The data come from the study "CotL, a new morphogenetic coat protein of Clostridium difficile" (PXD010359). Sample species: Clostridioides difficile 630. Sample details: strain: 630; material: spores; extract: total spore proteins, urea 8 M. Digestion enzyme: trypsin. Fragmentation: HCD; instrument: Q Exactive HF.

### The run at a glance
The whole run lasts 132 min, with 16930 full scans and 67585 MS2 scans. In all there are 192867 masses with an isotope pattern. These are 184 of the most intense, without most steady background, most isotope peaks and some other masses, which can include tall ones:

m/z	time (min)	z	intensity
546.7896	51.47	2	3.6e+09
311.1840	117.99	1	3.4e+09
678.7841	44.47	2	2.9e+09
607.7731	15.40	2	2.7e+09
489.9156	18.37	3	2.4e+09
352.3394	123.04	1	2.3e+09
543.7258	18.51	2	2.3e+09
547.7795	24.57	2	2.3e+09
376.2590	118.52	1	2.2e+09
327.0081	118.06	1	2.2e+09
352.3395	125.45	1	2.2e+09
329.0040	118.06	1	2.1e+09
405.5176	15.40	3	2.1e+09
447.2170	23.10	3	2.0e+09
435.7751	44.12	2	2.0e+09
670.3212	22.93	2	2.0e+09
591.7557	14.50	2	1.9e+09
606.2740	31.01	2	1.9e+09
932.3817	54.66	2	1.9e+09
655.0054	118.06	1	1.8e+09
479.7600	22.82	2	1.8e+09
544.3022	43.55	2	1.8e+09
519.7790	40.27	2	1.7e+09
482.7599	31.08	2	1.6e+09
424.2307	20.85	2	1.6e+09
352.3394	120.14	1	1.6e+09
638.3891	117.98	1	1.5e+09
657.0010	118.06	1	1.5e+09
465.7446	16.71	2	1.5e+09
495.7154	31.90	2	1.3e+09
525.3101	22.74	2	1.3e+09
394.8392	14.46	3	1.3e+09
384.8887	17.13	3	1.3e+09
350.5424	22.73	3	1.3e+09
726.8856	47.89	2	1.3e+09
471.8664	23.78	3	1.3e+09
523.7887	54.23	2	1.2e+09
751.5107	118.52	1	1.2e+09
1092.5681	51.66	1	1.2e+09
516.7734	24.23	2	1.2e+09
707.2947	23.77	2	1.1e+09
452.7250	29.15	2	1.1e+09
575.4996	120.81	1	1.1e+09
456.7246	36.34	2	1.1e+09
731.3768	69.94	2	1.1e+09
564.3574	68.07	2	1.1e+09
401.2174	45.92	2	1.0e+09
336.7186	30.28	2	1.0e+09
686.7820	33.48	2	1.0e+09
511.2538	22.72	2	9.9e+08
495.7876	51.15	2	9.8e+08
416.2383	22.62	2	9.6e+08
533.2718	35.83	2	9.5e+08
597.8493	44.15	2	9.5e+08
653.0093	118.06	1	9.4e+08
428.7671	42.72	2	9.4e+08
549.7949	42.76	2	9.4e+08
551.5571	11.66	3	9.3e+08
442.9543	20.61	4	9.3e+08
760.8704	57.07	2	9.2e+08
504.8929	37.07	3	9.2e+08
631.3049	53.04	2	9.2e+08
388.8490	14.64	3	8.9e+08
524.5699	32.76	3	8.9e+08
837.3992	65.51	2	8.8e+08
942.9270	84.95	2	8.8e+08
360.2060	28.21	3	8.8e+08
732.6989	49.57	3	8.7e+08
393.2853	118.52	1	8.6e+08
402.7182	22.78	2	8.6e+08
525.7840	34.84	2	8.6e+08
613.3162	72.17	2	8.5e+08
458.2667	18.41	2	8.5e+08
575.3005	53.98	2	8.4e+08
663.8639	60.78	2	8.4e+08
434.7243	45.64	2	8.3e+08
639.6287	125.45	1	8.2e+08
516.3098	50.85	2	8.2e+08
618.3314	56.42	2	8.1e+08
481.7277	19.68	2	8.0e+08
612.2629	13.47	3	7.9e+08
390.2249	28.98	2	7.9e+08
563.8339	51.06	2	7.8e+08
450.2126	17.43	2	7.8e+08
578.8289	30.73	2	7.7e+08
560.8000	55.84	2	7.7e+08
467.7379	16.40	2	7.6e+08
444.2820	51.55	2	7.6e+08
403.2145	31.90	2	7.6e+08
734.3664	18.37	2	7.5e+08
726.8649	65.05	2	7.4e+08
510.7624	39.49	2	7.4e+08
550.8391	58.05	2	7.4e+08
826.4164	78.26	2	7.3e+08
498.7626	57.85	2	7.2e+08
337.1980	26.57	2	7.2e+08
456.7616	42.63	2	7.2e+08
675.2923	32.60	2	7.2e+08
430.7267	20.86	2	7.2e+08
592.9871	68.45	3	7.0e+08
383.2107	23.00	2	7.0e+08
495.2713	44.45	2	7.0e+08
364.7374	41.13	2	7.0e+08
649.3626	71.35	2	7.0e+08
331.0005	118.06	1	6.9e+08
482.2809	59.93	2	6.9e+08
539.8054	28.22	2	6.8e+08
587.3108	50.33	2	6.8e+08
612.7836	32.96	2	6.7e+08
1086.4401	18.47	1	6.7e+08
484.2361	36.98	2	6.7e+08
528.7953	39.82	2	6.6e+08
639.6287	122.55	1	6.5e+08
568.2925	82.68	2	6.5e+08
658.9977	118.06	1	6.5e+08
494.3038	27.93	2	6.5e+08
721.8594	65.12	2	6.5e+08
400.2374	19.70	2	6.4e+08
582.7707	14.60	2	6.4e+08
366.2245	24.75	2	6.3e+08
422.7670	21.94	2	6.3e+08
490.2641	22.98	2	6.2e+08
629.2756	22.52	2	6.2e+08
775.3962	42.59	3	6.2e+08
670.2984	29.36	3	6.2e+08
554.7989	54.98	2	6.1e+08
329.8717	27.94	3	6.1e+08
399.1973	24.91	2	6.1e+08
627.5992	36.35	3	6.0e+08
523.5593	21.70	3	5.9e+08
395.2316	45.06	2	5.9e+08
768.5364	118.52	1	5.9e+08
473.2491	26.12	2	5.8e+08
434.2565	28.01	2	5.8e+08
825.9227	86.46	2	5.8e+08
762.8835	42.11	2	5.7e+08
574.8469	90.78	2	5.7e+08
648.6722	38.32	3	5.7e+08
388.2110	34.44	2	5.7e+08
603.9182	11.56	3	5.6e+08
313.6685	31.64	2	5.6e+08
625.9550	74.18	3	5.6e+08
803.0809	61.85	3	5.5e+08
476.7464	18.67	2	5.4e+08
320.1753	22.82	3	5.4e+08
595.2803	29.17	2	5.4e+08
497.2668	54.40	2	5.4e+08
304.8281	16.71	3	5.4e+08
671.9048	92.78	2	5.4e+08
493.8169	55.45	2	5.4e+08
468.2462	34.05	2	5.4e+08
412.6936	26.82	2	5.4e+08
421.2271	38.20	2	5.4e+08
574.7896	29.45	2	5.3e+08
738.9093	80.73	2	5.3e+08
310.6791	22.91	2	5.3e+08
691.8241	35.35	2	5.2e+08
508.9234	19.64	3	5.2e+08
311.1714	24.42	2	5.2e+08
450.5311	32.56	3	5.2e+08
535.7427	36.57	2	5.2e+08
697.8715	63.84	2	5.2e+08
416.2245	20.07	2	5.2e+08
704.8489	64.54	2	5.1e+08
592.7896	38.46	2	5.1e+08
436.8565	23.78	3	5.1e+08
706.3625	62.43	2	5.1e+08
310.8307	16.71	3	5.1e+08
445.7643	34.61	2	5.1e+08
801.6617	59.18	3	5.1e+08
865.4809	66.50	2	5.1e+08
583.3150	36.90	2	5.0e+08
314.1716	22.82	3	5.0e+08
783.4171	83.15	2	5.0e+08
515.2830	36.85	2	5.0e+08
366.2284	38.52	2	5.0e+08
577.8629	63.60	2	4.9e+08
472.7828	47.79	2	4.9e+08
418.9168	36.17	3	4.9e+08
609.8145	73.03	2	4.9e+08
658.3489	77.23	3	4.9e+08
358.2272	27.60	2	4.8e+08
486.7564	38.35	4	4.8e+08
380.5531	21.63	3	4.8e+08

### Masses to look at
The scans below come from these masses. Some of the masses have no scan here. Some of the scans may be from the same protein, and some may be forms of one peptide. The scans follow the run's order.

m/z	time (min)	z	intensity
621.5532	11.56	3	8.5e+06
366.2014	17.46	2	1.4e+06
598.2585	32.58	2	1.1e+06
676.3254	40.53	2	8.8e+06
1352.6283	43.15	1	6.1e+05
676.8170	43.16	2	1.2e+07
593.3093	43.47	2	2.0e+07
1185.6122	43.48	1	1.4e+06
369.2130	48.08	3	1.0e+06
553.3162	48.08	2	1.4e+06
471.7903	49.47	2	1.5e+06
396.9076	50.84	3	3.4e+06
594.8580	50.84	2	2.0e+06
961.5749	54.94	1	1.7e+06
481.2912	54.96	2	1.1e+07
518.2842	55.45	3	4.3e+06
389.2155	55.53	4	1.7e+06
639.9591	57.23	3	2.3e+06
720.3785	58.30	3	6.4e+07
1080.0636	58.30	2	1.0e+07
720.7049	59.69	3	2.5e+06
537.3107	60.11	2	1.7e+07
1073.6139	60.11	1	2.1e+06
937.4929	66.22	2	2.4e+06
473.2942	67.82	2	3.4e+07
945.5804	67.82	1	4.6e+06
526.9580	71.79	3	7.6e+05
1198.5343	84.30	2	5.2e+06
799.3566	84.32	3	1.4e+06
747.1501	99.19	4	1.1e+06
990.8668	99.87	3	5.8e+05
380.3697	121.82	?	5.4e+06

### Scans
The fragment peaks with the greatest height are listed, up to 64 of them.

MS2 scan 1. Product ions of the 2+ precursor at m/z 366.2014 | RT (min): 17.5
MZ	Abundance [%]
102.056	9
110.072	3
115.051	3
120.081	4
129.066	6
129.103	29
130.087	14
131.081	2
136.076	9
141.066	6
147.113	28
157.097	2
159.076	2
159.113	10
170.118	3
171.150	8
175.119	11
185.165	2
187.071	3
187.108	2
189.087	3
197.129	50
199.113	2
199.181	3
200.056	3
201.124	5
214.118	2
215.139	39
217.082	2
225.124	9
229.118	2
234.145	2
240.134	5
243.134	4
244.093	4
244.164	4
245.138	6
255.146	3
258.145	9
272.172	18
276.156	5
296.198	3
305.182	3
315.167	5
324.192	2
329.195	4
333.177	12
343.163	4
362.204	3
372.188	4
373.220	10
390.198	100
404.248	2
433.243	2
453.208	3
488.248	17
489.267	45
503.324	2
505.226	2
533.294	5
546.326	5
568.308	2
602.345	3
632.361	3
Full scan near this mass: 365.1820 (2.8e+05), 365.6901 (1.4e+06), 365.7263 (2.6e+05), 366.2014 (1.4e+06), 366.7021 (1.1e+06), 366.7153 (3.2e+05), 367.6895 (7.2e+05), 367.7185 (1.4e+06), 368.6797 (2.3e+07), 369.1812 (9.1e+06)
Fragment annotation: y1 147.113, y2 276.156, y3 333.177, y4 390.198, y5 489.267, y5++ 245.138, y6 602.345, b2 243.134, y1-H2O 129.103, y1-NH3 130.087, y2-H2O 258.145, y3-H2O 315.167, y4-H2O 372.188, b2-H2O 225.124, b3-H2O 324.192, a1 102.056, a2 215.139, int(GG) 115.051, int(VG) 157.097, int(GE-CO) 159.076, int(GE) 187.071, int(VGG) 214.118, int(GGE) 244.093, int(VGGE) 343.163
Peptide: ELVGGEK (confident, 99%)

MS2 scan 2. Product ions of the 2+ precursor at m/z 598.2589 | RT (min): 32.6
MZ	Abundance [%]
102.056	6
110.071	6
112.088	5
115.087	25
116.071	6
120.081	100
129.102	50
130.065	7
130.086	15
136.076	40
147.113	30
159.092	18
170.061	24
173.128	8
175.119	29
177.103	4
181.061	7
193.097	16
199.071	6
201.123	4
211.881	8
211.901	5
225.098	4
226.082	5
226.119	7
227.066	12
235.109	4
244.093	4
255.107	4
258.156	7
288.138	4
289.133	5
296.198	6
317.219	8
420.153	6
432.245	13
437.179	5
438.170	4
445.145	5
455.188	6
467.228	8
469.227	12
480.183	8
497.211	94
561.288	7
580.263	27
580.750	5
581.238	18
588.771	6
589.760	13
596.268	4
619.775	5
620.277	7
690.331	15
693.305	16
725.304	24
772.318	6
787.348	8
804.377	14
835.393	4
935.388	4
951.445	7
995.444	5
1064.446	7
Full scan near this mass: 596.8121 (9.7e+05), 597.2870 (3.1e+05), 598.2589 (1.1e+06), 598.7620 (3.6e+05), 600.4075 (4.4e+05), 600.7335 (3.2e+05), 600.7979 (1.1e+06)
Fragment annotation: y1 147.113, y3 317.219, y4 432.245, y5 561.288, y6 690.331, y7 804.377, y8 951.445, y1-H2O 129.102, y1-NH3 130.086, y7-NH3 787.348, b2-H2O 227.066, a1 102.056, imm(F) 120.081
Peptide: EDFNEEDGIK (confident, 99%)

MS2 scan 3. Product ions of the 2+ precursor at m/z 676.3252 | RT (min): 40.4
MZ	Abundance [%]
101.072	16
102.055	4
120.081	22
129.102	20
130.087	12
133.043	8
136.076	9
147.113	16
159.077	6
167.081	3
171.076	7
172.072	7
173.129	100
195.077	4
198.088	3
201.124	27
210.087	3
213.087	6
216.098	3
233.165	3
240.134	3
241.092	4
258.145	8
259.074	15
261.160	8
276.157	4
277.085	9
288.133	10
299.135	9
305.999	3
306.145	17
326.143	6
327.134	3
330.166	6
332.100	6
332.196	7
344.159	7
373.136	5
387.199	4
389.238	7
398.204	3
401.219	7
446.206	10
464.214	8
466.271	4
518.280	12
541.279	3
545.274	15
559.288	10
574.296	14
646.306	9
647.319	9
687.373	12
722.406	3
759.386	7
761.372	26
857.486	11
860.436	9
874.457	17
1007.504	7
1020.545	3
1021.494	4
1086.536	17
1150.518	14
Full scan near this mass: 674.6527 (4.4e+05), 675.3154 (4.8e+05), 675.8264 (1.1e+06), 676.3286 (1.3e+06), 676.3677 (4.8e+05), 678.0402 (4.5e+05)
Fragment annotation: y1 147.113, y4 332.196, y7 574.296, y8 687.373, y10 857.486, y11 1020.545, b2 172.072, b3 332.100, y1-H2O 129.102, y1-NH3 130.087, y3-NH3 258.145, imm(C(cam)) 133.043, imm(Y) 136.076
Peptide: GNC[Carbamidomethyl]YGIIGANGAGK (probable, 95%)
Probably mixed in: TVEM[Oxidation]INEELEK/2 at m/z 675.83, with b2 201.124, y2 276.157, b3 330.166, y3 389.238, y4 518.280, y6 761.372, y7 874.457, y8 1021.494

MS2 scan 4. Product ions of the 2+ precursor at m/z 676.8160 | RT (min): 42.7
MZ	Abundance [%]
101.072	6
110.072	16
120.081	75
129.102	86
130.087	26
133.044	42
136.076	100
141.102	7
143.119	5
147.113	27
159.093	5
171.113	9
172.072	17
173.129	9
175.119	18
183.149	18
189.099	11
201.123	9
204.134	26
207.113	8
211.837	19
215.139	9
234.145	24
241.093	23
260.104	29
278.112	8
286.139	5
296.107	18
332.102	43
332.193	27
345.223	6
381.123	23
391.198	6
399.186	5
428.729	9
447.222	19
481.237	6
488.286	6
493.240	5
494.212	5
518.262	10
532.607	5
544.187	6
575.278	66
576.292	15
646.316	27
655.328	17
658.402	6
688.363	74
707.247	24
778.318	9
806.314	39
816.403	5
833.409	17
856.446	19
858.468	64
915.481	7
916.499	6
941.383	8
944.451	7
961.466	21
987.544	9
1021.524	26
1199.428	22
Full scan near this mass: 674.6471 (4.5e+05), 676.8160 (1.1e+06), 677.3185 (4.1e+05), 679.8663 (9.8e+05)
Compared with scan 3, this peptide measures about 0.98 Da heavier. Shared peaks include that scan's b2, b3, y1 and y4. Shifted by that mass: scan 3's y7 to 575.278, y8 to 688.363, y10 to 858.468, y11 to 1021.524.
Fragment annotation: y1 147.113, y2 204.134, y4 332.193, y5 447.222, y6 518.262, y7 575.278, y8 688.363, y10 858.468, y11 1021.524, b2 172.072, b3 332.102, y1-H2O 129.102, y1-NH3 130.087, int(C[Carbamidomethyl]YG) 381.123, imm(C(cam)) 133.044, imm(Y) 136.076
Peptide: GNC[Carbamidomethyl]YGIIGAN[Deamidated]GAGK (confident, 99%)

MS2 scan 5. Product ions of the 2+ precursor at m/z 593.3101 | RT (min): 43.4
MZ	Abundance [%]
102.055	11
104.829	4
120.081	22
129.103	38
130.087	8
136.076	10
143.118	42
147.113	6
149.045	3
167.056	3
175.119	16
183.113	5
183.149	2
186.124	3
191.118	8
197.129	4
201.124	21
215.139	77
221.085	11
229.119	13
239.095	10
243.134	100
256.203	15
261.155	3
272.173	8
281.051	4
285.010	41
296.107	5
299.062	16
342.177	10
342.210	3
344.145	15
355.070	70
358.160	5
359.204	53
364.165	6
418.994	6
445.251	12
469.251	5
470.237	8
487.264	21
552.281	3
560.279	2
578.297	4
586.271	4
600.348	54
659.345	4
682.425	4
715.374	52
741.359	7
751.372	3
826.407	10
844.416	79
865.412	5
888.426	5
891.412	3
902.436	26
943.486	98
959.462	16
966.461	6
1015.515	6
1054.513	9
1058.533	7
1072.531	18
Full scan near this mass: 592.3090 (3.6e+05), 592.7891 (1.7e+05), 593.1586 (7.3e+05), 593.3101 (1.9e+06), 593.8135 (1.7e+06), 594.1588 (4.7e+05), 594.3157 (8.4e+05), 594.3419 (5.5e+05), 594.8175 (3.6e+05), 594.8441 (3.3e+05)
Fragment annotation: y1 175.119, y3 359.204, y4 487.264, y5 600.348, y6 715.374, y7 844.416, y8 943.486, y9 1072.531, b2 243.134, b5 586.271, y3-NH3 342.177, y4-H2O 469.251, y4-NH3 470.237, y7-H2O 826.407, y9-H2O 1054.513, a2 215.139, int(EV-CO) 201.124, int(EV) 229.119, int(VED) 344.145, int(EVE) 358.160, imm(E) 102.055
Peptide: LEVEDIQPSR (confident, 99%)

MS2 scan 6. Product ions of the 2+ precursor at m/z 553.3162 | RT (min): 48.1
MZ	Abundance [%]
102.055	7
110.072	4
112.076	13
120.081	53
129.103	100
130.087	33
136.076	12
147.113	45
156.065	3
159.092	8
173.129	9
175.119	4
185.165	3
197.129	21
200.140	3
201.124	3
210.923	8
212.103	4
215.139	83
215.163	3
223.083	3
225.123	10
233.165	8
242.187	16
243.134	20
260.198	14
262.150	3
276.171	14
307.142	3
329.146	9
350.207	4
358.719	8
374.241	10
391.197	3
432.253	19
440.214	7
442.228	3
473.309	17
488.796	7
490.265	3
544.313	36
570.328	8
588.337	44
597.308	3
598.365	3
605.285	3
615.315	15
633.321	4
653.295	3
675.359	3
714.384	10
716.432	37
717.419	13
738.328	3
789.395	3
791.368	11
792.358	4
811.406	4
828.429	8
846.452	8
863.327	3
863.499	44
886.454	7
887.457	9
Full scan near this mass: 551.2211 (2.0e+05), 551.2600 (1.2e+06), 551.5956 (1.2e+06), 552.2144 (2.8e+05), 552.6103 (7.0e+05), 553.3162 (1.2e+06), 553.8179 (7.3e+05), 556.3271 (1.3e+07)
Fragment annotation: y1 147.113, y2 260.198, y3 374.241, y4 473.309, y5 588.337, y6 716.432, y6++ 358.719, y7 863.499, y7++ 432.253, y8++ 488.796, b2 243.134, b5 633.321, y1-H2O 129.103, y1-NH3 130.087, y2-H2O 242.187, y5-H2O 570.328, y6-NH3++ 350.207, b2-H2O 225.123, b5-H2O 615.315, b6-H2O 714.384, b7-H2O 828.429, a1 102.055, a2 215.139, p-H2O++ 544.313, int(FK) 276.171, int(DVN) 329.146, int(FKD) 391.197, int(DVNL) 442.228, int(FKDV) 490.265, imm(F) 120.081
Peptide: ELFKDVNLK (confident, 99%)

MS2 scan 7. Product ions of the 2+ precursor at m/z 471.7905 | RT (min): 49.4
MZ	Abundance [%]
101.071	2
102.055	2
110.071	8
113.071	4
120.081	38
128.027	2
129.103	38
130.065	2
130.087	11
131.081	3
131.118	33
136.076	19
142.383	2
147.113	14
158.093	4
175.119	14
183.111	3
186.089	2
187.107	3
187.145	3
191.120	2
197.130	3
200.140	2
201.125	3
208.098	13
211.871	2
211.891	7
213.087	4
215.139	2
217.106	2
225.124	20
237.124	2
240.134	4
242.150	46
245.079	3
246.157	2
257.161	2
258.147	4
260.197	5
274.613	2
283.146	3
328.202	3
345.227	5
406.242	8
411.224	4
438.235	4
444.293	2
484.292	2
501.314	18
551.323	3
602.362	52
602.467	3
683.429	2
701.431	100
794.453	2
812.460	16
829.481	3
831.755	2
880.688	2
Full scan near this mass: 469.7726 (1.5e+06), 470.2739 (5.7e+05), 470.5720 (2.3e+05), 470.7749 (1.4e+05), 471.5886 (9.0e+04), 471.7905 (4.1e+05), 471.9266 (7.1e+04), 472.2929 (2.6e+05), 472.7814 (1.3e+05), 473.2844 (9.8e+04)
Fragment annotation: y1 175.119, y3 345.227, y4 444.293, y5 501.314, y6 602.362, y7 701.431, b2 242.150, y1-NH3 158.093, y3-NH3 328.202, y5-NH3 484.292, y8-NH3 812.460, y8-H2O++ 406.242, b2-NH3 225.124, int(VT-H2O) 183.111, int(VT) 201.125, int(VTG-H2O) 240.134, int(VTG) 258.147, imm(Q) 101.071
Peptide: LQVTGVGLR (confident, 99%)

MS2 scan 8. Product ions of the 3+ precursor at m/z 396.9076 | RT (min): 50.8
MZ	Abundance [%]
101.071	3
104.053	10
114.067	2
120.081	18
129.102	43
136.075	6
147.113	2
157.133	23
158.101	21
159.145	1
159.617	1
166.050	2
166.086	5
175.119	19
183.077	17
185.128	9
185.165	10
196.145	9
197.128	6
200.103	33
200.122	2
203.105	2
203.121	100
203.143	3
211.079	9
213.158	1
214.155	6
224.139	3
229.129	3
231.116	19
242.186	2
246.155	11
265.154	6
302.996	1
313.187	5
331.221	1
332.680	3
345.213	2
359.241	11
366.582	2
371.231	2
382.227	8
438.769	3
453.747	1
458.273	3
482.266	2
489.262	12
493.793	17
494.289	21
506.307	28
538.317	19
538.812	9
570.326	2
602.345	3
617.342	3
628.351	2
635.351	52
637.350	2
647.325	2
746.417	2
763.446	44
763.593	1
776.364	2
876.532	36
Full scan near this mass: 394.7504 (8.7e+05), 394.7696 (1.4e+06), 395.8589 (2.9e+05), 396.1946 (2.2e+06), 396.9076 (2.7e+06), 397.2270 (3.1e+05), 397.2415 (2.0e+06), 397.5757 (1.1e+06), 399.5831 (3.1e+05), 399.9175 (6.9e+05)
Fragment annotation: y1 175.119, y2 246.155, y3 359.241, y4 506.307, y5 635.351, y6 763.446, y6++ 382.227, y7 876.532, y7++ 438.769, y9++ 538.317, b2 185.128, b3 313.187, y2-NH3 229.129, y5-H2O 617.342, y6-NH3 746.417, y8-H2O++ 493.793, y8-NH3++ 494.289, a2 157.133, int(AQ) 200.103, int(LK) 242.186, int(LKE) 371.231, imm(Q) 101.071, imm(F) 120.081
Peptide: IAQLKEFIAR (confident, 99%)

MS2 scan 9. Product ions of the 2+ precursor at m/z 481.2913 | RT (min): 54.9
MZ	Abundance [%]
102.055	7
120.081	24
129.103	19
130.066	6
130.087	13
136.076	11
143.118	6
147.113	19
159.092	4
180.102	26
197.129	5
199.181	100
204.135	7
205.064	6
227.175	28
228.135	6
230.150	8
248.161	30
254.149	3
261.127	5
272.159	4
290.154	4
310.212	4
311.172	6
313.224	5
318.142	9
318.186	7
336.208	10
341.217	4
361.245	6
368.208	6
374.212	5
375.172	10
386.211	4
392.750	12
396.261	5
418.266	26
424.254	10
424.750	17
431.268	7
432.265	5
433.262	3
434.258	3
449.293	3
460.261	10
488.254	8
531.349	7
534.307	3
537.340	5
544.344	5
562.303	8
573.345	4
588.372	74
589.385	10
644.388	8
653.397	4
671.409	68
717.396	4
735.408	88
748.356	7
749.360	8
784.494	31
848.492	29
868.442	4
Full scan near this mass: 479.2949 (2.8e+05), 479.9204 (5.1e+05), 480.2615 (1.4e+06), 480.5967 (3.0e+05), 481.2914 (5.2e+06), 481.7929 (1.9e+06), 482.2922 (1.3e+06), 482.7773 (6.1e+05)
Fragment annotation: y1 147.113, y2 248.161, y3 361.245, y4 418.266, y5 531.349, y6 588.372, y7 735.408, y7++ 368.208, y8 848.492, y8++ 424.750, b2 227.175, b3 374.212, y1-H2O 129.103, y1-NH3 130.087, y2-H2O 230.150, y7-CH4SO 671.409, y7-H2O 717.396, y7-CH4SO++ 336.208, y8-CH4SO 784.494, y8-CH4SO++ 392.750, b3-CH4SO 310.212, b6-CH4SO 537.340, a2 199.181, p-CH4SO++ 449.293, int(M[Oxidation]G) 205.064, int(GLG) 228.135, int(GIT-H2O) 254.149, int(LM[Oxidation]) 261.127, int(GIT) 272.159, int(GLGI) 341.217, int(M[Oxidation]GLG) 375.172
Peptide: ILM[Oxidation]GLGITK (confident, 99%)

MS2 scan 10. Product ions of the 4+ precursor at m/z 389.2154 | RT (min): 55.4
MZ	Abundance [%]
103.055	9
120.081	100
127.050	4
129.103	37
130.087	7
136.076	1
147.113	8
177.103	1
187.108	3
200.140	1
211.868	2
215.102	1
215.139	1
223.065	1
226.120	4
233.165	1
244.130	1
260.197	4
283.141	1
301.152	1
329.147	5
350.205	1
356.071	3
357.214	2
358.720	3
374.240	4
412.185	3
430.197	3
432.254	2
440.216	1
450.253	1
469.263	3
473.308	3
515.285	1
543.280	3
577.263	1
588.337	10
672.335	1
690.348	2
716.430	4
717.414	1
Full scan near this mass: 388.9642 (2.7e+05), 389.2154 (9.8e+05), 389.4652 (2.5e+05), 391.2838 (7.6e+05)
Fragment annotation: y1 147.113, y2 260.197, y3 374.240, y4 473.308, y5 588.337, y6 716.430, y6++ 358.720, y7++ 432.254, y11+++ 450.253, y12+++ 469.263, b5 577.263, b6 690.348, y1-H2O 129.103, y1-NH3 130.087, y3-NH3 357.214, y6-NH3++ 350.205, b6-H2O 672.335, a2 177.103, int(DV-CO) 187.108, int(DV) 215.102, int(DK) 244.130, int(GDK) 301.152, int(DVN) 329.147, int(GDKE) 430.197, imm(F) 120.081
Peptide: FGDKELFKDVNLK picked at isotope +1 (confident, 99%)

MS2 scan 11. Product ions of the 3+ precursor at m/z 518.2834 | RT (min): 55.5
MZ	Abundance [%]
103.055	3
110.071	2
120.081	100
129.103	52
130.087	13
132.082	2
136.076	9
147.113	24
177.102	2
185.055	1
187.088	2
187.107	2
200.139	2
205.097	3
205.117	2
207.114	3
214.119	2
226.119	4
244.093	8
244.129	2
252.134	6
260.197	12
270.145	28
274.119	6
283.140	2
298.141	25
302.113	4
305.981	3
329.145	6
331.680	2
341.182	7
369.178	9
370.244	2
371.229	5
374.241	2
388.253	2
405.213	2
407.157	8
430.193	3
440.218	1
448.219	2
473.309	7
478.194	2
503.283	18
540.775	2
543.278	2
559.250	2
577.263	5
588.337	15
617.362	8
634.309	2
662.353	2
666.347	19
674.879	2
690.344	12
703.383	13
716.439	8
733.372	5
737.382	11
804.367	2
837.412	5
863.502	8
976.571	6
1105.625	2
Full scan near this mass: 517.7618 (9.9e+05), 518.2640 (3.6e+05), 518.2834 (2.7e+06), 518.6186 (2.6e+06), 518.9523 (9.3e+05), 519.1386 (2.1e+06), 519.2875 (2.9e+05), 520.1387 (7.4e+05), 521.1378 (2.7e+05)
Against scan 6, this peptide measures about 447.21 Da heavier. The peaks in common include that scan's y1, y2, y3, y4, y5, y6 and y7. Moved by the same mass: that scan's b2 to 690.344 (b6 here).
Fragment annotation: y1 147.113, y2 260.197, y3 374.241, y4 473.309, y5 588.337, y6 716.439, y7 863.502, y8 976.571, y9 1105.625, y10++ 617.362, y11++ 674.879, y12++ 703.383, b2 205.097, b4 448.219, b5 577.263, b6 690.344, b7 837.412, b9++ 540.775, y1-H2O 129.103, y1-NH3 130.087, b2-H2O 187.088, b3-H2O 302.113, b5-H2O 559.250, a2 177.102, a6 662.353, int(VN) 214.119, int(DK) 244.129, int(DVN) 329.145, int(KEL) 371.229, int(GDKE) 430.193, imm(F) 120.081
Peptide: FGDKELFKDVNLK (confident, 99%)

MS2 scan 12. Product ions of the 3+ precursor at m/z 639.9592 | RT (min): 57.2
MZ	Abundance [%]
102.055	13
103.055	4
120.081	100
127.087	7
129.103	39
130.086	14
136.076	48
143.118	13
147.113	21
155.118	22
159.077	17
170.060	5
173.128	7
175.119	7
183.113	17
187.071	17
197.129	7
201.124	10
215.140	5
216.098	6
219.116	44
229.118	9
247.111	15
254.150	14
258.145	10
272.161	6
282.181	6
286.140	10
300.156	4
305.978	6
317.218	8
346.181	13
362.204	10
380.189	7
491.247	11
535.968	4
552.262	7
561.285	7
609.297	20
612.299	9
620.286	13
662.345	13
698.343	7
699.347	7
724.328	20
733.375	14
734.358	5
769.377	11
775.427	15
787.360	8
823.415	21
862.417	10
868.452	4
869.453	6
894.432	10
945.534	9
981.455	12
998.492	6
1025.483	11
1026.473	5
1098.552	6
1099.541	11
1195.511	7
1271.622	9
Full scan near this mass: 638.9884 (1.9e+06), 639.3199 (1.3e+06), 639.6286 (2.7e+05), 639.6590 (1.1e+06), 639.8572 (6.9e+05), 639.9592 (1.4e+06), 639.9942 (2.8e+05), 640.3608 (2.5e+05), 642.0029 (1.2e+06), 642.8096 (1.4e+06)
Fragment annotation: y1 147.113, y3 317.218, y5 561.285, y10 1195.511, b2 187.071, b3 300.156, y1-H2O 129.103, y1-NH3 130.086, a2 159.077, a3 272.161, int(DGI) 286.140, imm(E) 102.055, imm(F) 120.081, imm(Y) 136.076
Peptide: DALYMKEDFNEEDGIK picked at isotope +1 (probable, 85%); else none of these (unlikely, 15%)

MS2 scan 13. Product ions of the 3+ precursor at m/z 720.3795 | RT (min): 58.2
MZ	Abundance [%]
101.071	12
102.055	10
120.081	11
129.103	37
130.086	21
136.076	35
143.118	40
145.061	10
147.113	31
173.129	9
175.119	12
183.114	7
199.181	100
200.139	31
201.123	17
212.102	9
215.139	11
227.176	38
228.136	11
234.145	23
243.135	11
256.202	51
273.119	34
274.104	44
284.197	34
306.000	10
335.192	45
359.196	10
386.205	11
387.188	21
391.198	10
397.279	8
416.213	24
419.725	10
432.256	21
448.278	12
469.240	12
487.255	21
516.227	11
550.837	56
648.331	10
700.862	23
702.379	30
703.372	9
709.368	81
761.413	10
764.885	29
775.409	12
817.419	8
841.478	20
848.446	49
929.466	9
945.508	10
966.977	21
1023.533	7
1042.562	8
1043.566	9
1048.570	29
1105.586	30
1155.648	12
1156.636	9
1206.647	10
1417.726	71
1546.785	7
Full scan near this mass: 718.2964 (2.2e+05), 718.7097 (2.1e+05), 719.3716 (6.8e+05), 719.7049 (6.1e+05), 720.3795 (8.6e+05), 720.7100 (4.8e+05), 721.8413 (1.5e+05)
Fragment annotation: y1 175.119, y3 432.256, y5 648.331, y6 761.413, y7 848.446, y9 1048.570, y10 1105.586, y11 1206.647, y13 1417.726, y13++ 709.368, y14 1546.785, y18++ 966.977, y19++ 1023.533, b2 227.176, y7-NH3++ 416.213, y13-NH3++ 700.862, y14-H2O++ 764.885, a2 199.181, int(NTG) 273.119, int(SGE) 274.104, int(TGSI) 359.196, int(LSGE) 387.188, imm(E) 102.055
Peptide: ILSGEIEPNTGSISITDKER (confident, 99%)

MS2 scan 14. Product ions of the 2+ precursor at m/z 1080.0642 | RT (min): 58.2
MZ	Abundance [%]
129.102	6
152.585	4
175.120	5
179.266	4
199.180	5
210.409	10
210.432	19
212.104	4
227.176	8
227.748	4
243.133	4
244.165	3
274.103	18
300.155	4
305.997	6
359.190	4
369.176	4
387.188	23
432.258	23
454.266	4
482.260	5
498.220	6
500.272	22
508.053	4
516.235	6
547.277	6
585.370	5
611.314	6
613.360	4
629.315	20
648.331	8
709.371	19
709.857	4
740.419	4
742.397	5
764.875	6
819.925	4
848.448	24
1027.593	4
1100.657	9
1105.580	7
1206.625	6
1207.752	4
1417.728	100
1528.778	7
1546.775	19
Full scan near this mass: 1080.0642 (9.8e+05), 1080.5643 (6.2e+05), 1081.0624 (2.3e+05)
The same neutral mass as scan 13, at another charge and at about the same time. Recurring here: that scan's y3, y5, y7, y10, y11, y13, y13++ and y14.
Fragment annotation: y1 175.120, y3 432.258, y4 547.277, y5 648.331, y7 848.448, y10 1105.580, y11 1206.625, y13 1417.728, y13++ 709.371, y14 1546.775, b2 227.176, b5 500.272, b6 613.360, b7 742.397, y14-H2O 1528.778, y14-H2O++ 764.875, b5-H2O 482.260, a2 199.180, int(PN) 212.104, int(EI) 243.133, int(SGE) 274.103, int(GEI) 300.155, int(TGSI) 359.190, int(LSGE) 387.188
Peptide: ILSGEIEPNTGSISITDKER (confident, 99%)

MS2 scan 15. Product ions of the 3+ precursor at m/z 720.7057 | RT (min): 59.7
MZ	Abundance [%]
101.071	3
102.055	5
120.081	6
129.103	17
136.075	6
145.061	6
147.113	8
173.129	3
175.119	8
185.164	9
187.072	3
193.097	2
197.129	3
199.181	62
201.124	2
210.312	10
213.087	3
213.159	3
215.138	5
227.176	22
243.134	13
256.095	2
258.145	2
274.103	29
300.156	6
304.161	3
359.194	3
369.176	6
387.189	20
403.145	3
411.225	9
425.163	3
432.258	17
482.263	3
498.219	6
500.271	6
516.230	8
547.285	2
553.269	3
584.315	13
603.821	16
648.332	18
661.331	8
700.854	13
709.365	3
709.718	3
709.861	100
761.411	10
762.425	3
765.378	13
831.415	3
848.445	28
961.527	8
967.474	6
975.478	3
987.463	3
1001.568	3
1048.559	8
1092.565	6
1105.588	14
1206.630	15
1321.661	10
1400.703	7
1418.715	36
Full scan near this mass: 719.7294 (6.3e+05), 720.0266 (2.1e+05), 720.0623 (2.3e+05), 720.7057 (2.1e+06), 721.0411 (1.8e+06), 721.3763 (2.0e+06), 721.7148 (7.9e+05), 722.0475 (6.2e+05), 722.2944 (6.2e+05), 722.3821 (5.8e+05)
Against scan 13, this peptide measures about 0.98 Da heavier. Shared peaks include that scan's y1, y3, y5, y6, y7, y9, y10 and y11. Shifted by that mass, divided by the ion's charge: scan 13's y13 to 1418.715, y13++ to 709.861, y18++ to 967.474.
Fragment annotation: y1 175.119, y2 304.161, y3 432.258, y4 547.285, y5 648.332, y6 761.411, y7 848.445, y8 961.527, y9 1048.559, y10 1105.588, y11 1206.630, y11++ 603.821, y12 1321.661, y12++ 661.331, y13 1418.715, y13++ 709.861, y18++ 967.474, b2 227.176, b5 500.271, y7-NH3 831.415, y13-H2O 1400.703, y13-H2O++ 700.854, y14-H2O++ 765.378, b5-H2O 482.263, a2 199.181, int(SG) 145.061, int(LS-CO) 173.129, int(GE) 187.072, int(IT-H2O) 197.129, int(LS) 201.124, int(PN[Deamidated]) 213.087, int(IT) 215.138, int(EI) 243.134, int(SGE-H2O) 256.095, int(KE) 258.145, int(SGE) 274.103, int(GEI) 300.156, int(TGSI) 359.194, int(LSGE) 387.189, imm(E) 102.055
Peptide: ILSGEIEPN[Deamidated]TGSISITDKER (confident, 99%)

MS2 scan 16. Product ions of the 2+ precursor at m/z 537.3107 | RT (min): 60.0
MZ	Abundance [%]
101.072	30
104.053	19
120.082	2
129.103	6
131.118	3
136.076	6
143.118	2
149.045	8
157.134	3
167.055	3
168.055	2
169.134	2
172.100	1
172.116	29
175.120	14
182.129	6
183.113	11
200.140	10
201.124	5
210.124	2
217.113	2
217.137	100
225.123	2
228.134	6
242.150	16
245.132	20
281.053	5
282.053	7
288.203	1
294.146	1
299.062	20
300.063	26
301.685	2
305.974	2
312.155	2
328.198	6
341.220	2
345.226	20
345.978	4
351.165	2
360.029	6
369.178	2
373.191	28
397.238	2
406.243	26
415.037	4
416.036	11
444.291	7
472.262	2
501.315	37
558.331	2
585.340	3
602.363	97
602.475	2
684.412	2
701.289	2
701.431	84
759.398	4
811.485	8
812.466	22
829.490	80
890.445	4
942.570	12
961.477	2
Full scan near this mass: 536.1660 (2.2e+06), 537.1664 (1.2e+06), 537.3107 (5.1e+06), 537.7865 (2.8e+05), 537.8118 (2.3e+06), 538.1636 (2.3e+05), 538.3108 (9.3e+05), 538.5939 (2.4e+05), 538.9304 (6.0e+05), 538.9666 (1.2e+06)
Relative to scan 7, this peptide measures about 131.04 Da heavier. The peaks in common include scan 7's y1, y3, y4, y5, y6 and y7. Shifted by that mass: that scan's b2 to 373.191 (b3 here).
Fragment annotation: y1 175.120, y2 288.203, y3 345.226, y4 444.291, y5 501.315, y6 602.363, y6++ 301.685, y7 701.431, y8 829.490, y9 942.570, b2 245.132, b3 373.191, b4 472.262, y3-NH3 328.198, y6-NH3 585.340, y7-NH3 684.412, y8-H2O 811.485, y8-NH3 812.466, y8-H2O++ 406.243, a2 217.137, int(VT-H2O) 183.113, int(QV-CO) 200.140, int(VT) 201.124, int(QV) 228.134, int(LQ) 242.150, int(LQV) 341.220, imm(Q) 101.072, imm(M) 104.053
Peptide: MLQVTGVGLR (confident, 99%)

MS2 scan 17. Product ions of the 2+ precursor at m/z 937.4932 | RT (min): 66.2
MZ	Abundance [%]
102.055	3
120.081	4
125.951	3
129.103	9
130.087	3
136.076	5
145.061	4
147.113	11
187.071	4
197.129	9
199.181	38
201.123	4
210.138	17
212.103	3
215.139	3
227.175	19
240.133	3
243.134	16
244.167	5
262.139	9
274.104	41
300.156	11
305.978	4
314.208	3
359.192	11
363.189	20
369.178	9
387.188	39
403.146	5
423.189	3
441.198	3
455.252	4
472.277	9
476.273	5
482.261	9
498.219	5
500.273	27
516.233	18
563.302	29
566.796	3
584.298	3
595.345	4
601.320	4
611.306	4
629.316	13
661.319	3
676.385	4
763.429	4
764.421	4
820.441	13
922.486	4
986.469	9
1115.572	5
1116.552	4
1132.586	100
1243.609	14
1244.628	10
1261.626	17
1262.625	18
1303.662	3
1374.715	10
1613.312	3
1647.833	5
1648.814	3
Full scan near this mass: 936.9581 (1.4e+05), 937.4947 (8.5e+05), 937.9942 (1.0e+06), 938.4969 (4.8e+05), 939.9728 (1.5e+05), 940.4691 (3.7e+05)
Against scan 14, the neutral mass is about 285.14 Da lighter. Shared peaks include that scan's b2 and b5. Moved by the same mass: scan 14's y3 to 147.113 (y1 here), y4 to 262.139 (y2 here), y5 to 363.189 (y3 here), y7 to 563.302 (y5 here), y10 to 820.441 (y8 here).
Fragment annotation: y1 147.113, y2 262.139, y3 363.189, y4 476.273, y5 563.302, y6 676.385, y7 763.429, y8 820.441, y11 1132.586, y11++ 566.796, y12 1261.626, y13 1374.715, b2 227.175, b3 314.208, b5 500.273, y1-H2O 129.103, y1-NH3 130.087, y11-NH3 1115.572, y12-H2O 1243.609, b5-H2O 482.261, b6-H2O 595.345, a2 199.181, a5 472.277, int(SG) 145.061, int(GE) 187.071, int(IT-H2O) 197.129, int(LS) 201.123, int(PN) 212.103, int(IT) 215.139, int(EI) 243.134, int(SGE) 274.104, int(GEI) 300.156, int(TGSI) 359.192, int(LSGE) 387.188, imm(E) 102.055, y12 M+1 1262.625
Peptide: ILSGEIEPNTGSISITDK (confident, 99%)

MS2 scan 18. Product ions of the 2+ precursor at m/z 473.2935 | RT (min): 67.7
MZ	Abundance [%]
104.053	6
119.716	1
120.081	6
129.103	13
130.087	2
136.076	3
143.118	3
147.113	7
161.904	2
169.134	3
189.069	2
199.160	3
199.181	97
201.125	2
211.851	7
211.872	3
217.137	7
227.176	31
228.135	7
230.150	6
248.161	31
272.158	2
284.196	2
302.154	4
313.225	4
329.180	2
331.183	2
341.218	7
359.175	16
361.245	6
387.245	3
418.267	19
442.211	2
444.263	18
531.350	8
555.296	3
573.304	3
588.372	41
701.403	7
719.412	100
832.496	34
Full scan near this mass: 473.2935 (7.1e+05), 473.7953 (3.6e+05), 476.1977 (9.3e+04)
Compared with scan 9, the neutral mass is about 16.00 Da lighter. The peaks in common include that scan's b2, y1, y2, y3, y4, y5 and y6. Shifted by that mass: that scan's y7 to 719.412, y8 to 832.496.
Fragment annotation: y1 147.113, y2 248.161, y3 361.245, y4 418.267, y5 531.350, y6 588.372, y7 719.412, y8 832.496, b2 227.176, y1-H2O 129.103, y1-NH3 130.087, y2-H2O 230.150, y4-NH3++ 201.125, y7-H2O 701.403, a2 199.181, int(MG) 189.069, int(GLG) 228.135, int(LGI) 284.196, int(LMG) 302.154, int(GLGI) 341.218, int(MGLG) 359.175, imm(M) 104.053
Peptide: ILMGLGITK (confident, 99%)

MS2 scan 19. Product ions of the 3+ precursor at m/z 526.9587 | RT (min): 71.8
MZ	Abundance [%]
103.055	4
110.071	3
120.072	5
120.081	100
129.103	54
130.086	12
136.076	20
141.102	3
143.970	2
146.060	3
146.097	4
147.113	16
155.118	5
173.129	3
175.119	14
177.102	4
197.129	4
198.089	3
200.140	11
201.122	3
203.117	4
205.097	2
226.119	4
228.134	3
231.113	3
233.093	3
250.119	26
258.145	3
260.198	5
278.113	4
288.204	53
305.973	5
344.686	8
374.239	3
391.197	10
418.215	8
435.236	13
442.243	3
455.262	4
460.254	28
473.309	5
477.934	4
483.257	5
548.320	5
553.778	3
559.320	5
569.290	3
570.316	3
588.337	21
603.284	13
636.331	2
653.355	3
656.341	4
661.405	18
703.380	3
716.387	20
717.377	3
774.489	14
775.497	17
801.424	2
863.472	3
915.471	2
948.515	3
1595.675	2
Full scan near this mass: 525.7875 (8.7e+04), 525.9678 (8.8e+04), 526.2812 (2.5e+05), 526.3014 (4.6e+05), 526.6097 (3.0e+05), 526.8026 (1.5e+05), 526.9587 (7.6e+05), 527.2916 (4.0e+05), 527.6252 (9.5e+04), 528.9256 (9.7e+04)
Relative to scan 11, this peptide measures about 26.03 Da heavier. Shared peaks include that scan's y1, y2, y3, y4, y5 and y12++. Shifted by that mass, divided by the ion's charge: that scan's b5 to 603.284, b9++ to 553.778.
Fragment annotation: y1 147.113, y2 260.198, y3 374.239, y4 473.309, y5 588.337, y12++ 703.380, b2 231.113, b5 603.284, b9++ 553.778, y1-H2O 129.103, y1-NH3 130.086, y5-H2O 570.316, a1 146.097, a2 203.117, int(FKD) 391.197, imm(F) 120.081
Peptide: [Delta:H(2)C(2)]-FGDKELFKDVNLK (likely, 80%); else none of these (unlikely, 20%)

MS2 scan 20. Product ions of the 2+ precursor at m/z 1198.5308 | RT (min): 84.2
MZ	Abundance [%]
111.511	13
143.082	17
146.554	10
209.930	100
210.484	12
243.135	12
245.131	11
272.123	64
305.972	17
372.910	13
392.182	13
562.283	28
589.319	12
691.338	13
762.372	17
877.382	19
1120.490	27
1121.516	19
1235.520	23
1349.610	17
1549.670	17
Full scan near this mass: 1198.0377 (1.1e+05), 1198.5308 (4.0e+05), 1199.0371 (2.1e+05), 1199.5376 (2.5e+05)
Fragment annotation: y5 562.283, y7 762.372, y8 877.382, y10 1120.490, y11 1235.520, b2 143.082, b3 272.123, int(EL) 243.135
Peptide: AAELEGEFAELDGWDAETNAEK picked at isotope +1 (probable, 90%)

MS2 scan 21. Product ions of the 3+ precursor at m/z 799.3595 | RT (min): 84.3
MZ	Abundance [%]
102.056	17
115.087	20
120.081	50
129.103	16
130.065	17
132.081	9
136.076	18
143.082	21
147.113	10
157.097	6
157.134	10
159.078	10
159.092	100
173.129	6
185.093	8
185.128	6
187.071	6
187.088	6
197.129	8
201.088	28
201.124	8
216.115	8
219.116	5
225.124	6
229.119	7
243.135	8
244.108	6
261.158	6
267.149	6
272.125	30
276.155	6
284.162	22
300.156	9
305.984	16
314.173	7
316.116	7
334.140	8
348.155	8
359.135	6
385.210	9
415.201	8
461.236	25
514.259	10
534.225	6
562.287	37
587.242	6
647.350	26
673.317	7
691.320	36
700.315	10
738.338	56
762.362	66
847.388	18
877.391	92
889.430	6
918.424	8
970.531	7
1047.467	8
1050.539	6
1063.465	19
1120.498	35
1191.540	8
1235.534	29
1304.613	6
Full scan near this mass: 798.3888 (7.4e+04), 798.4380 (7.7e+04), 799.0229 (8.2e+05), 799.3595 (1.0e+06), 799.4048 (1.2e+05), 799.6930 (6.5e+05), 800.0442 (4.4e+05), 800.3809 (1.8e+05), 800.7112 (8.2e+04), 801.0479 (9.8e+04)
Fragment annotation: y1 147.113, y2 276.155, y4 461.236, y5 562.287, y6 691.320, y7 762.362, y8 877.391, y9 1063.465, y10 1120.498, y11 1235.534, b2 143.082, b3 272.125, b4 385.210, b5 514.259, b7 700.315, b8 847.388, b9 918.424, b10 1047.467, y1-H2O 129.103, y6-H2O 673.317, a2 115.087, int(EG-CO) 159.078, int(EG) 187.071, int(AE) 201.088, int(LD-CO) 201.124, int(GW-CO) 216.115, int(EL-H2O) 225.124, int(LD) 229.119, int(EL) 243.135, int(GW) 244.108, int(LEG) 300.156, int(AEL) 314.173, int(EGE) 316.116, int(GEF) 334.140, int(EFA) 348.155, int(DGW) 359.135, imm(E) 102.056, imm(F) 120.081, imm(W) 159.092
Peptide: AAELEGEFAELDGWDAETNAEK picked at isotope +1 (confident, 99%)

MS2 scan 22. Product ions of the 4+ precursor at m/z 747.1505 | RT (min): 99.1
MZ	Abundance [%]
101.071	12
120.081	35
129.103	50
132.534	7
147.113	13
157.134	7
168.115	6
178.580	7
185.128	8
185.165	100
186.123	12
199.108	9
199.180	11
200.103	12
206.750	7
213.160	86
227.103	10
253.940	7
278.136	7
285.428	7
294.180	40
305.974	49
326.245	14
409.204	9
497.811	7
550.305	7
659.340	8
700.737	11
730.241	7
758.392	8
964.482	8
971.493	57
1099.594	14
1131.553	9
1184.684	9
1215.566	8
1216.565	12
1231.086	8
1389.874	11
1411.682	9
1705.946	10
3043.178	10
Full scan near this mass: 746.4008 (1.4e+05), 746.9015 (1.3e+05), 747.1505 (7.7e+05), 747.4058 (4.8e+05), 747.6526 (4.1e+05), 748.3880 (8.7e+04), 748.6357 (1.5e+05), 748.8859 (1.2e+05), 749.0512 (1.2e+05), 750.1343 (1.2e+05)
Fragment annotation: y1 147.113, y2 294.180, y3 409.204, y5 659.340, y8 971.493, y10 1215.566, y16++ 964.482, b2 213.160, b3 326.245, y1-H2O 129.103, y12-CH4SO 1411.682, a2 185.165, int(LA-CO) 157.134, int(LA) 185.128, int(GK) 186.123, int(PT) 199.108, int(AQ) 200.103, int(PE) 227.103, imm(Q) 101.071, imm(F) 120.081, y10 M+1 1216.565
Peptide: VLLAQSLFGKPEILLM[Oxidation]DEPTNHLDFK picked at isotope +1 (probable, 90%)

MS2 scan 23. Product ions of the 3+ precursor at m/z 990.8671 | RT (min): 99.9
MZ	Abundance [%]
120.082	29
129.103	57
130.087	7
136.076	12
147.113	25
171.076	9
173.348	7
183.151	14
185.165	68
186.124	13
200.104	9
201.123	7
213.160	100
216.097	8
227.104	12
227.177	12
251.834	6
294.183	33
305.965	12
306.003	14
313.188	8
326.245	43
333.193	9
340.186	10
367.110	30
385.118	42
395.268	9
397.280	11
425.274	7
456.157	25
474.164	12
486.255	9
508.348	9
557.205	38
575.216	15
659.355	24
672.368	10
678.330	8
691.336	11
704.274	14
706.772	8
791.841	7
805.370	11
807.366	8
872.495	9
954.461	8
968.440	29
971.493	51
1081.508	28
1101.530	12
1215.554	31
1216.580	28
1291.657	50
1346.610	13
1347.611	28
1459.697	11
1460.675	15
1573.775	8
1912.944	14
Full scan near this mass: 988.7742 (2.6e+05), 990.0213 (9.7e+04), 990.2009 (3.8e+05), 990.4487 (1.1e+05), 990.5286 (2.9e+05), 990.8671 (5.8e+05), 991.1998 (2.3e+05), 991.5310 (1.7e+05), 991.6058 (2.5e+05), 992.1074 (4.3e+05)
Fragment annotation: y1 147.113, y2 294.183, y5 659.355, y8 971.493, y8++ 486.255, y10 1215.554, y11 1346.610, y12 1459.697, b2 213.160, b3 326.245, b4 397.280, y1-H2O 129.103, y1-NH3 130.087, y8-NH3 954.461, a2 185.165, int(LAQ) 313.188, int(FGK) 333.193, int(PEI) 340.186, imm(F) 120.082, y11 M+1 1347.611
Peptide: VLLAQSLFGKPEILLMDEPTNHLDFK picked at isotope +2 (probable, 85%); else none of these (unlikely, 15%)

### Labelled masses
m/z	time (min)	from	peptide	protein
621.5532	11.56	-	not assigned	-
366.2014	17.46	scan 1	ELVGGEK	ABC-type transport system, ATP-binding protein (Q188D7)
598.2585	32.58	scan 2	EDFNEEDGIK	ABC-type transport system, ATP-binding protein (Q188D7)
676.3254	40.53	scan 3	GNC[Carbamidomethyl]YGIIGANGAGK	ABC-type transport system, ATP-binding protein (Q188D7)
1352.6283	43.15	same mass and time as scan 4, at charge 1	GNC[Carbamidomethyl]YGIIGAN[Deamidated]GAGK	ABC-type transport system, ATP-binding protein (Q188D7)
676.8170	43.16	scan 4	GNC[Carbamidomethyl]YGIIGAN[Deamidated]GAGK	ABC-type transport system, ATP-binding protein (Q188D7)
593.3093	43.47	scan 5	LEVEDIQPSR	ABC-type transport system, ATP-binding protein (Q188D7)
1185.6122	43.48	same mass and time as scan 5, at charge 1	LEVEDIQPSR	ABC-type transport system, ATP-binding protein (Q188D7)
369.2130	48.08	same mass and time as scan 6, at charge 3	ELFKDVNLK	ABC-type transport system, ATP-binding protein (Q188D7)
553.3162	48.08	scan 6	ELFKDVNLK	ABC-type transport system, ATP-binding protein (Q188D7)
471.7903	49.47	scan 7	LQVTGVGLR	ABC-type transport system, ATP-binding protein (Q188D7)
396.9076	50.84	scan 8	IAQLKEFIAR	ABC-type transport system, ATP-binding protein (Q188D7)
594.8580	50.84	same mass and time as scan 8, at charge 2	IAQLKEFIAR	ABC-type transport system, ATP-binding protein (Q188D7)
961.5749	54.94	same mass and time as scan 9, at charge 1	ILM[Oxidation]GLGITK	ABC-type transport system, ATP-binding protein (Q188D7)
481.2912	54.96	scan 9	ILM[Oxidation]GLGITK	ABC-type transport system, ATP-binding protein (Q188D7)
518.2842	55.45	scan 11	FGDKELFKDVNLK	ABC-type transport system, ATP-binding protein (Q188D7)
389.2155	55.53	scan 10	FGDKELFKDVNLK picked at isotope +1	ABC-type transport system, ATP-binding protein (Q188D7)
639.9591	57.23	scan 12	DALYMKEDFNEEDGIK picked at isotope +1	ABC-type transport system, ATP-binding protein (Q188D7)
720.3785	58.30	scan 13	ILSGEIEPNTGSISITDKER	ABC-type transport system, ATP-binding protein (Q188D7)
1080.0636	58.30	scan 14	ILSGEIEPNTGSISITDKER	ABC-type transport system, ATP-binding protein (Q188D7)
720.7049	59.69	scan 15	ILSGEIEPN[Deamidated]TGSISITDKER	ABC-type transport system, ATP-binding protein (Q188D7)
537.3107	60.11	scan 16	MLQVTGVGLR	ABC-type transport system, ATP-binding protein (Q188D7)
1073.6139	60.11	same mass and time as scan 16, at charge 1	MLQVTGVGLR	ABC-type transport system, ATP-binding protein (Q188D7)
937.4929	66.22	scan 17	ILSGEIEPNTGSISITDK	ABC-type transport system, ATP-binding protein (Q188D7)
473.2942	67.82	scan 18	ILMGLGITK	ABC-type transport system, ATP-binding protein (Q188D7)
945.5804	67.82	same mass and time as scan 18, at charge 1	ILMGLGITK	ABC-type transport system, ATP-binding protein (Q188D7)
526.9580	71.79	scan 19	[Delta:H(2)C(2)]-FGDKELFKDVNLK (uncertain)	ABC-type transport system, ATP-binding protein (Q188D7), if the peptide is right
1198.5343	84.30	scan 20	AAELEGEFAELDGWDAETNAEK picked at isotope +1	ABC-type transport system, ATP-binding protein (Q188D7)
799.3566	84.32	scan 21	AAELEGEFAELDGWDAETNAEK picked at isotope +1	ABC-type transport system, ATP-binding protein (Q188D7)
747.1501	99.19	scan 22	VLLAQSLFGKPEILLM[Oxidation]DEPTNHLDFK picked at isotope +1	ABC-type transport system, ATP-binding protein (Q188D7)
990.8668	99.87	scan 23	VLLAQSLFGKPEILLMDEPTNHLDFK picked at isotope +2	ABC-type transport system, ATP-binding protein (Q188D7)
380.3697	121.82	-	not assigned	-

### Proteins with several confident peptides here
- Scans 1, 2, 3, 4, 5, 6, 7, 8, 9, 10, 11, 12, 13, 14, 15, 16, 17, 18, 20, 21, 22 and 23: 15 peptides of ABC-type transport system, ATP-binding protein (CD630_20680, Q188D7). These scans cover residues 1-23, 27-40, 46-65, 100-146, 155-161, 164-189, 263-272 and 293-302 of its 541 residues. Scan 19 may belong here too.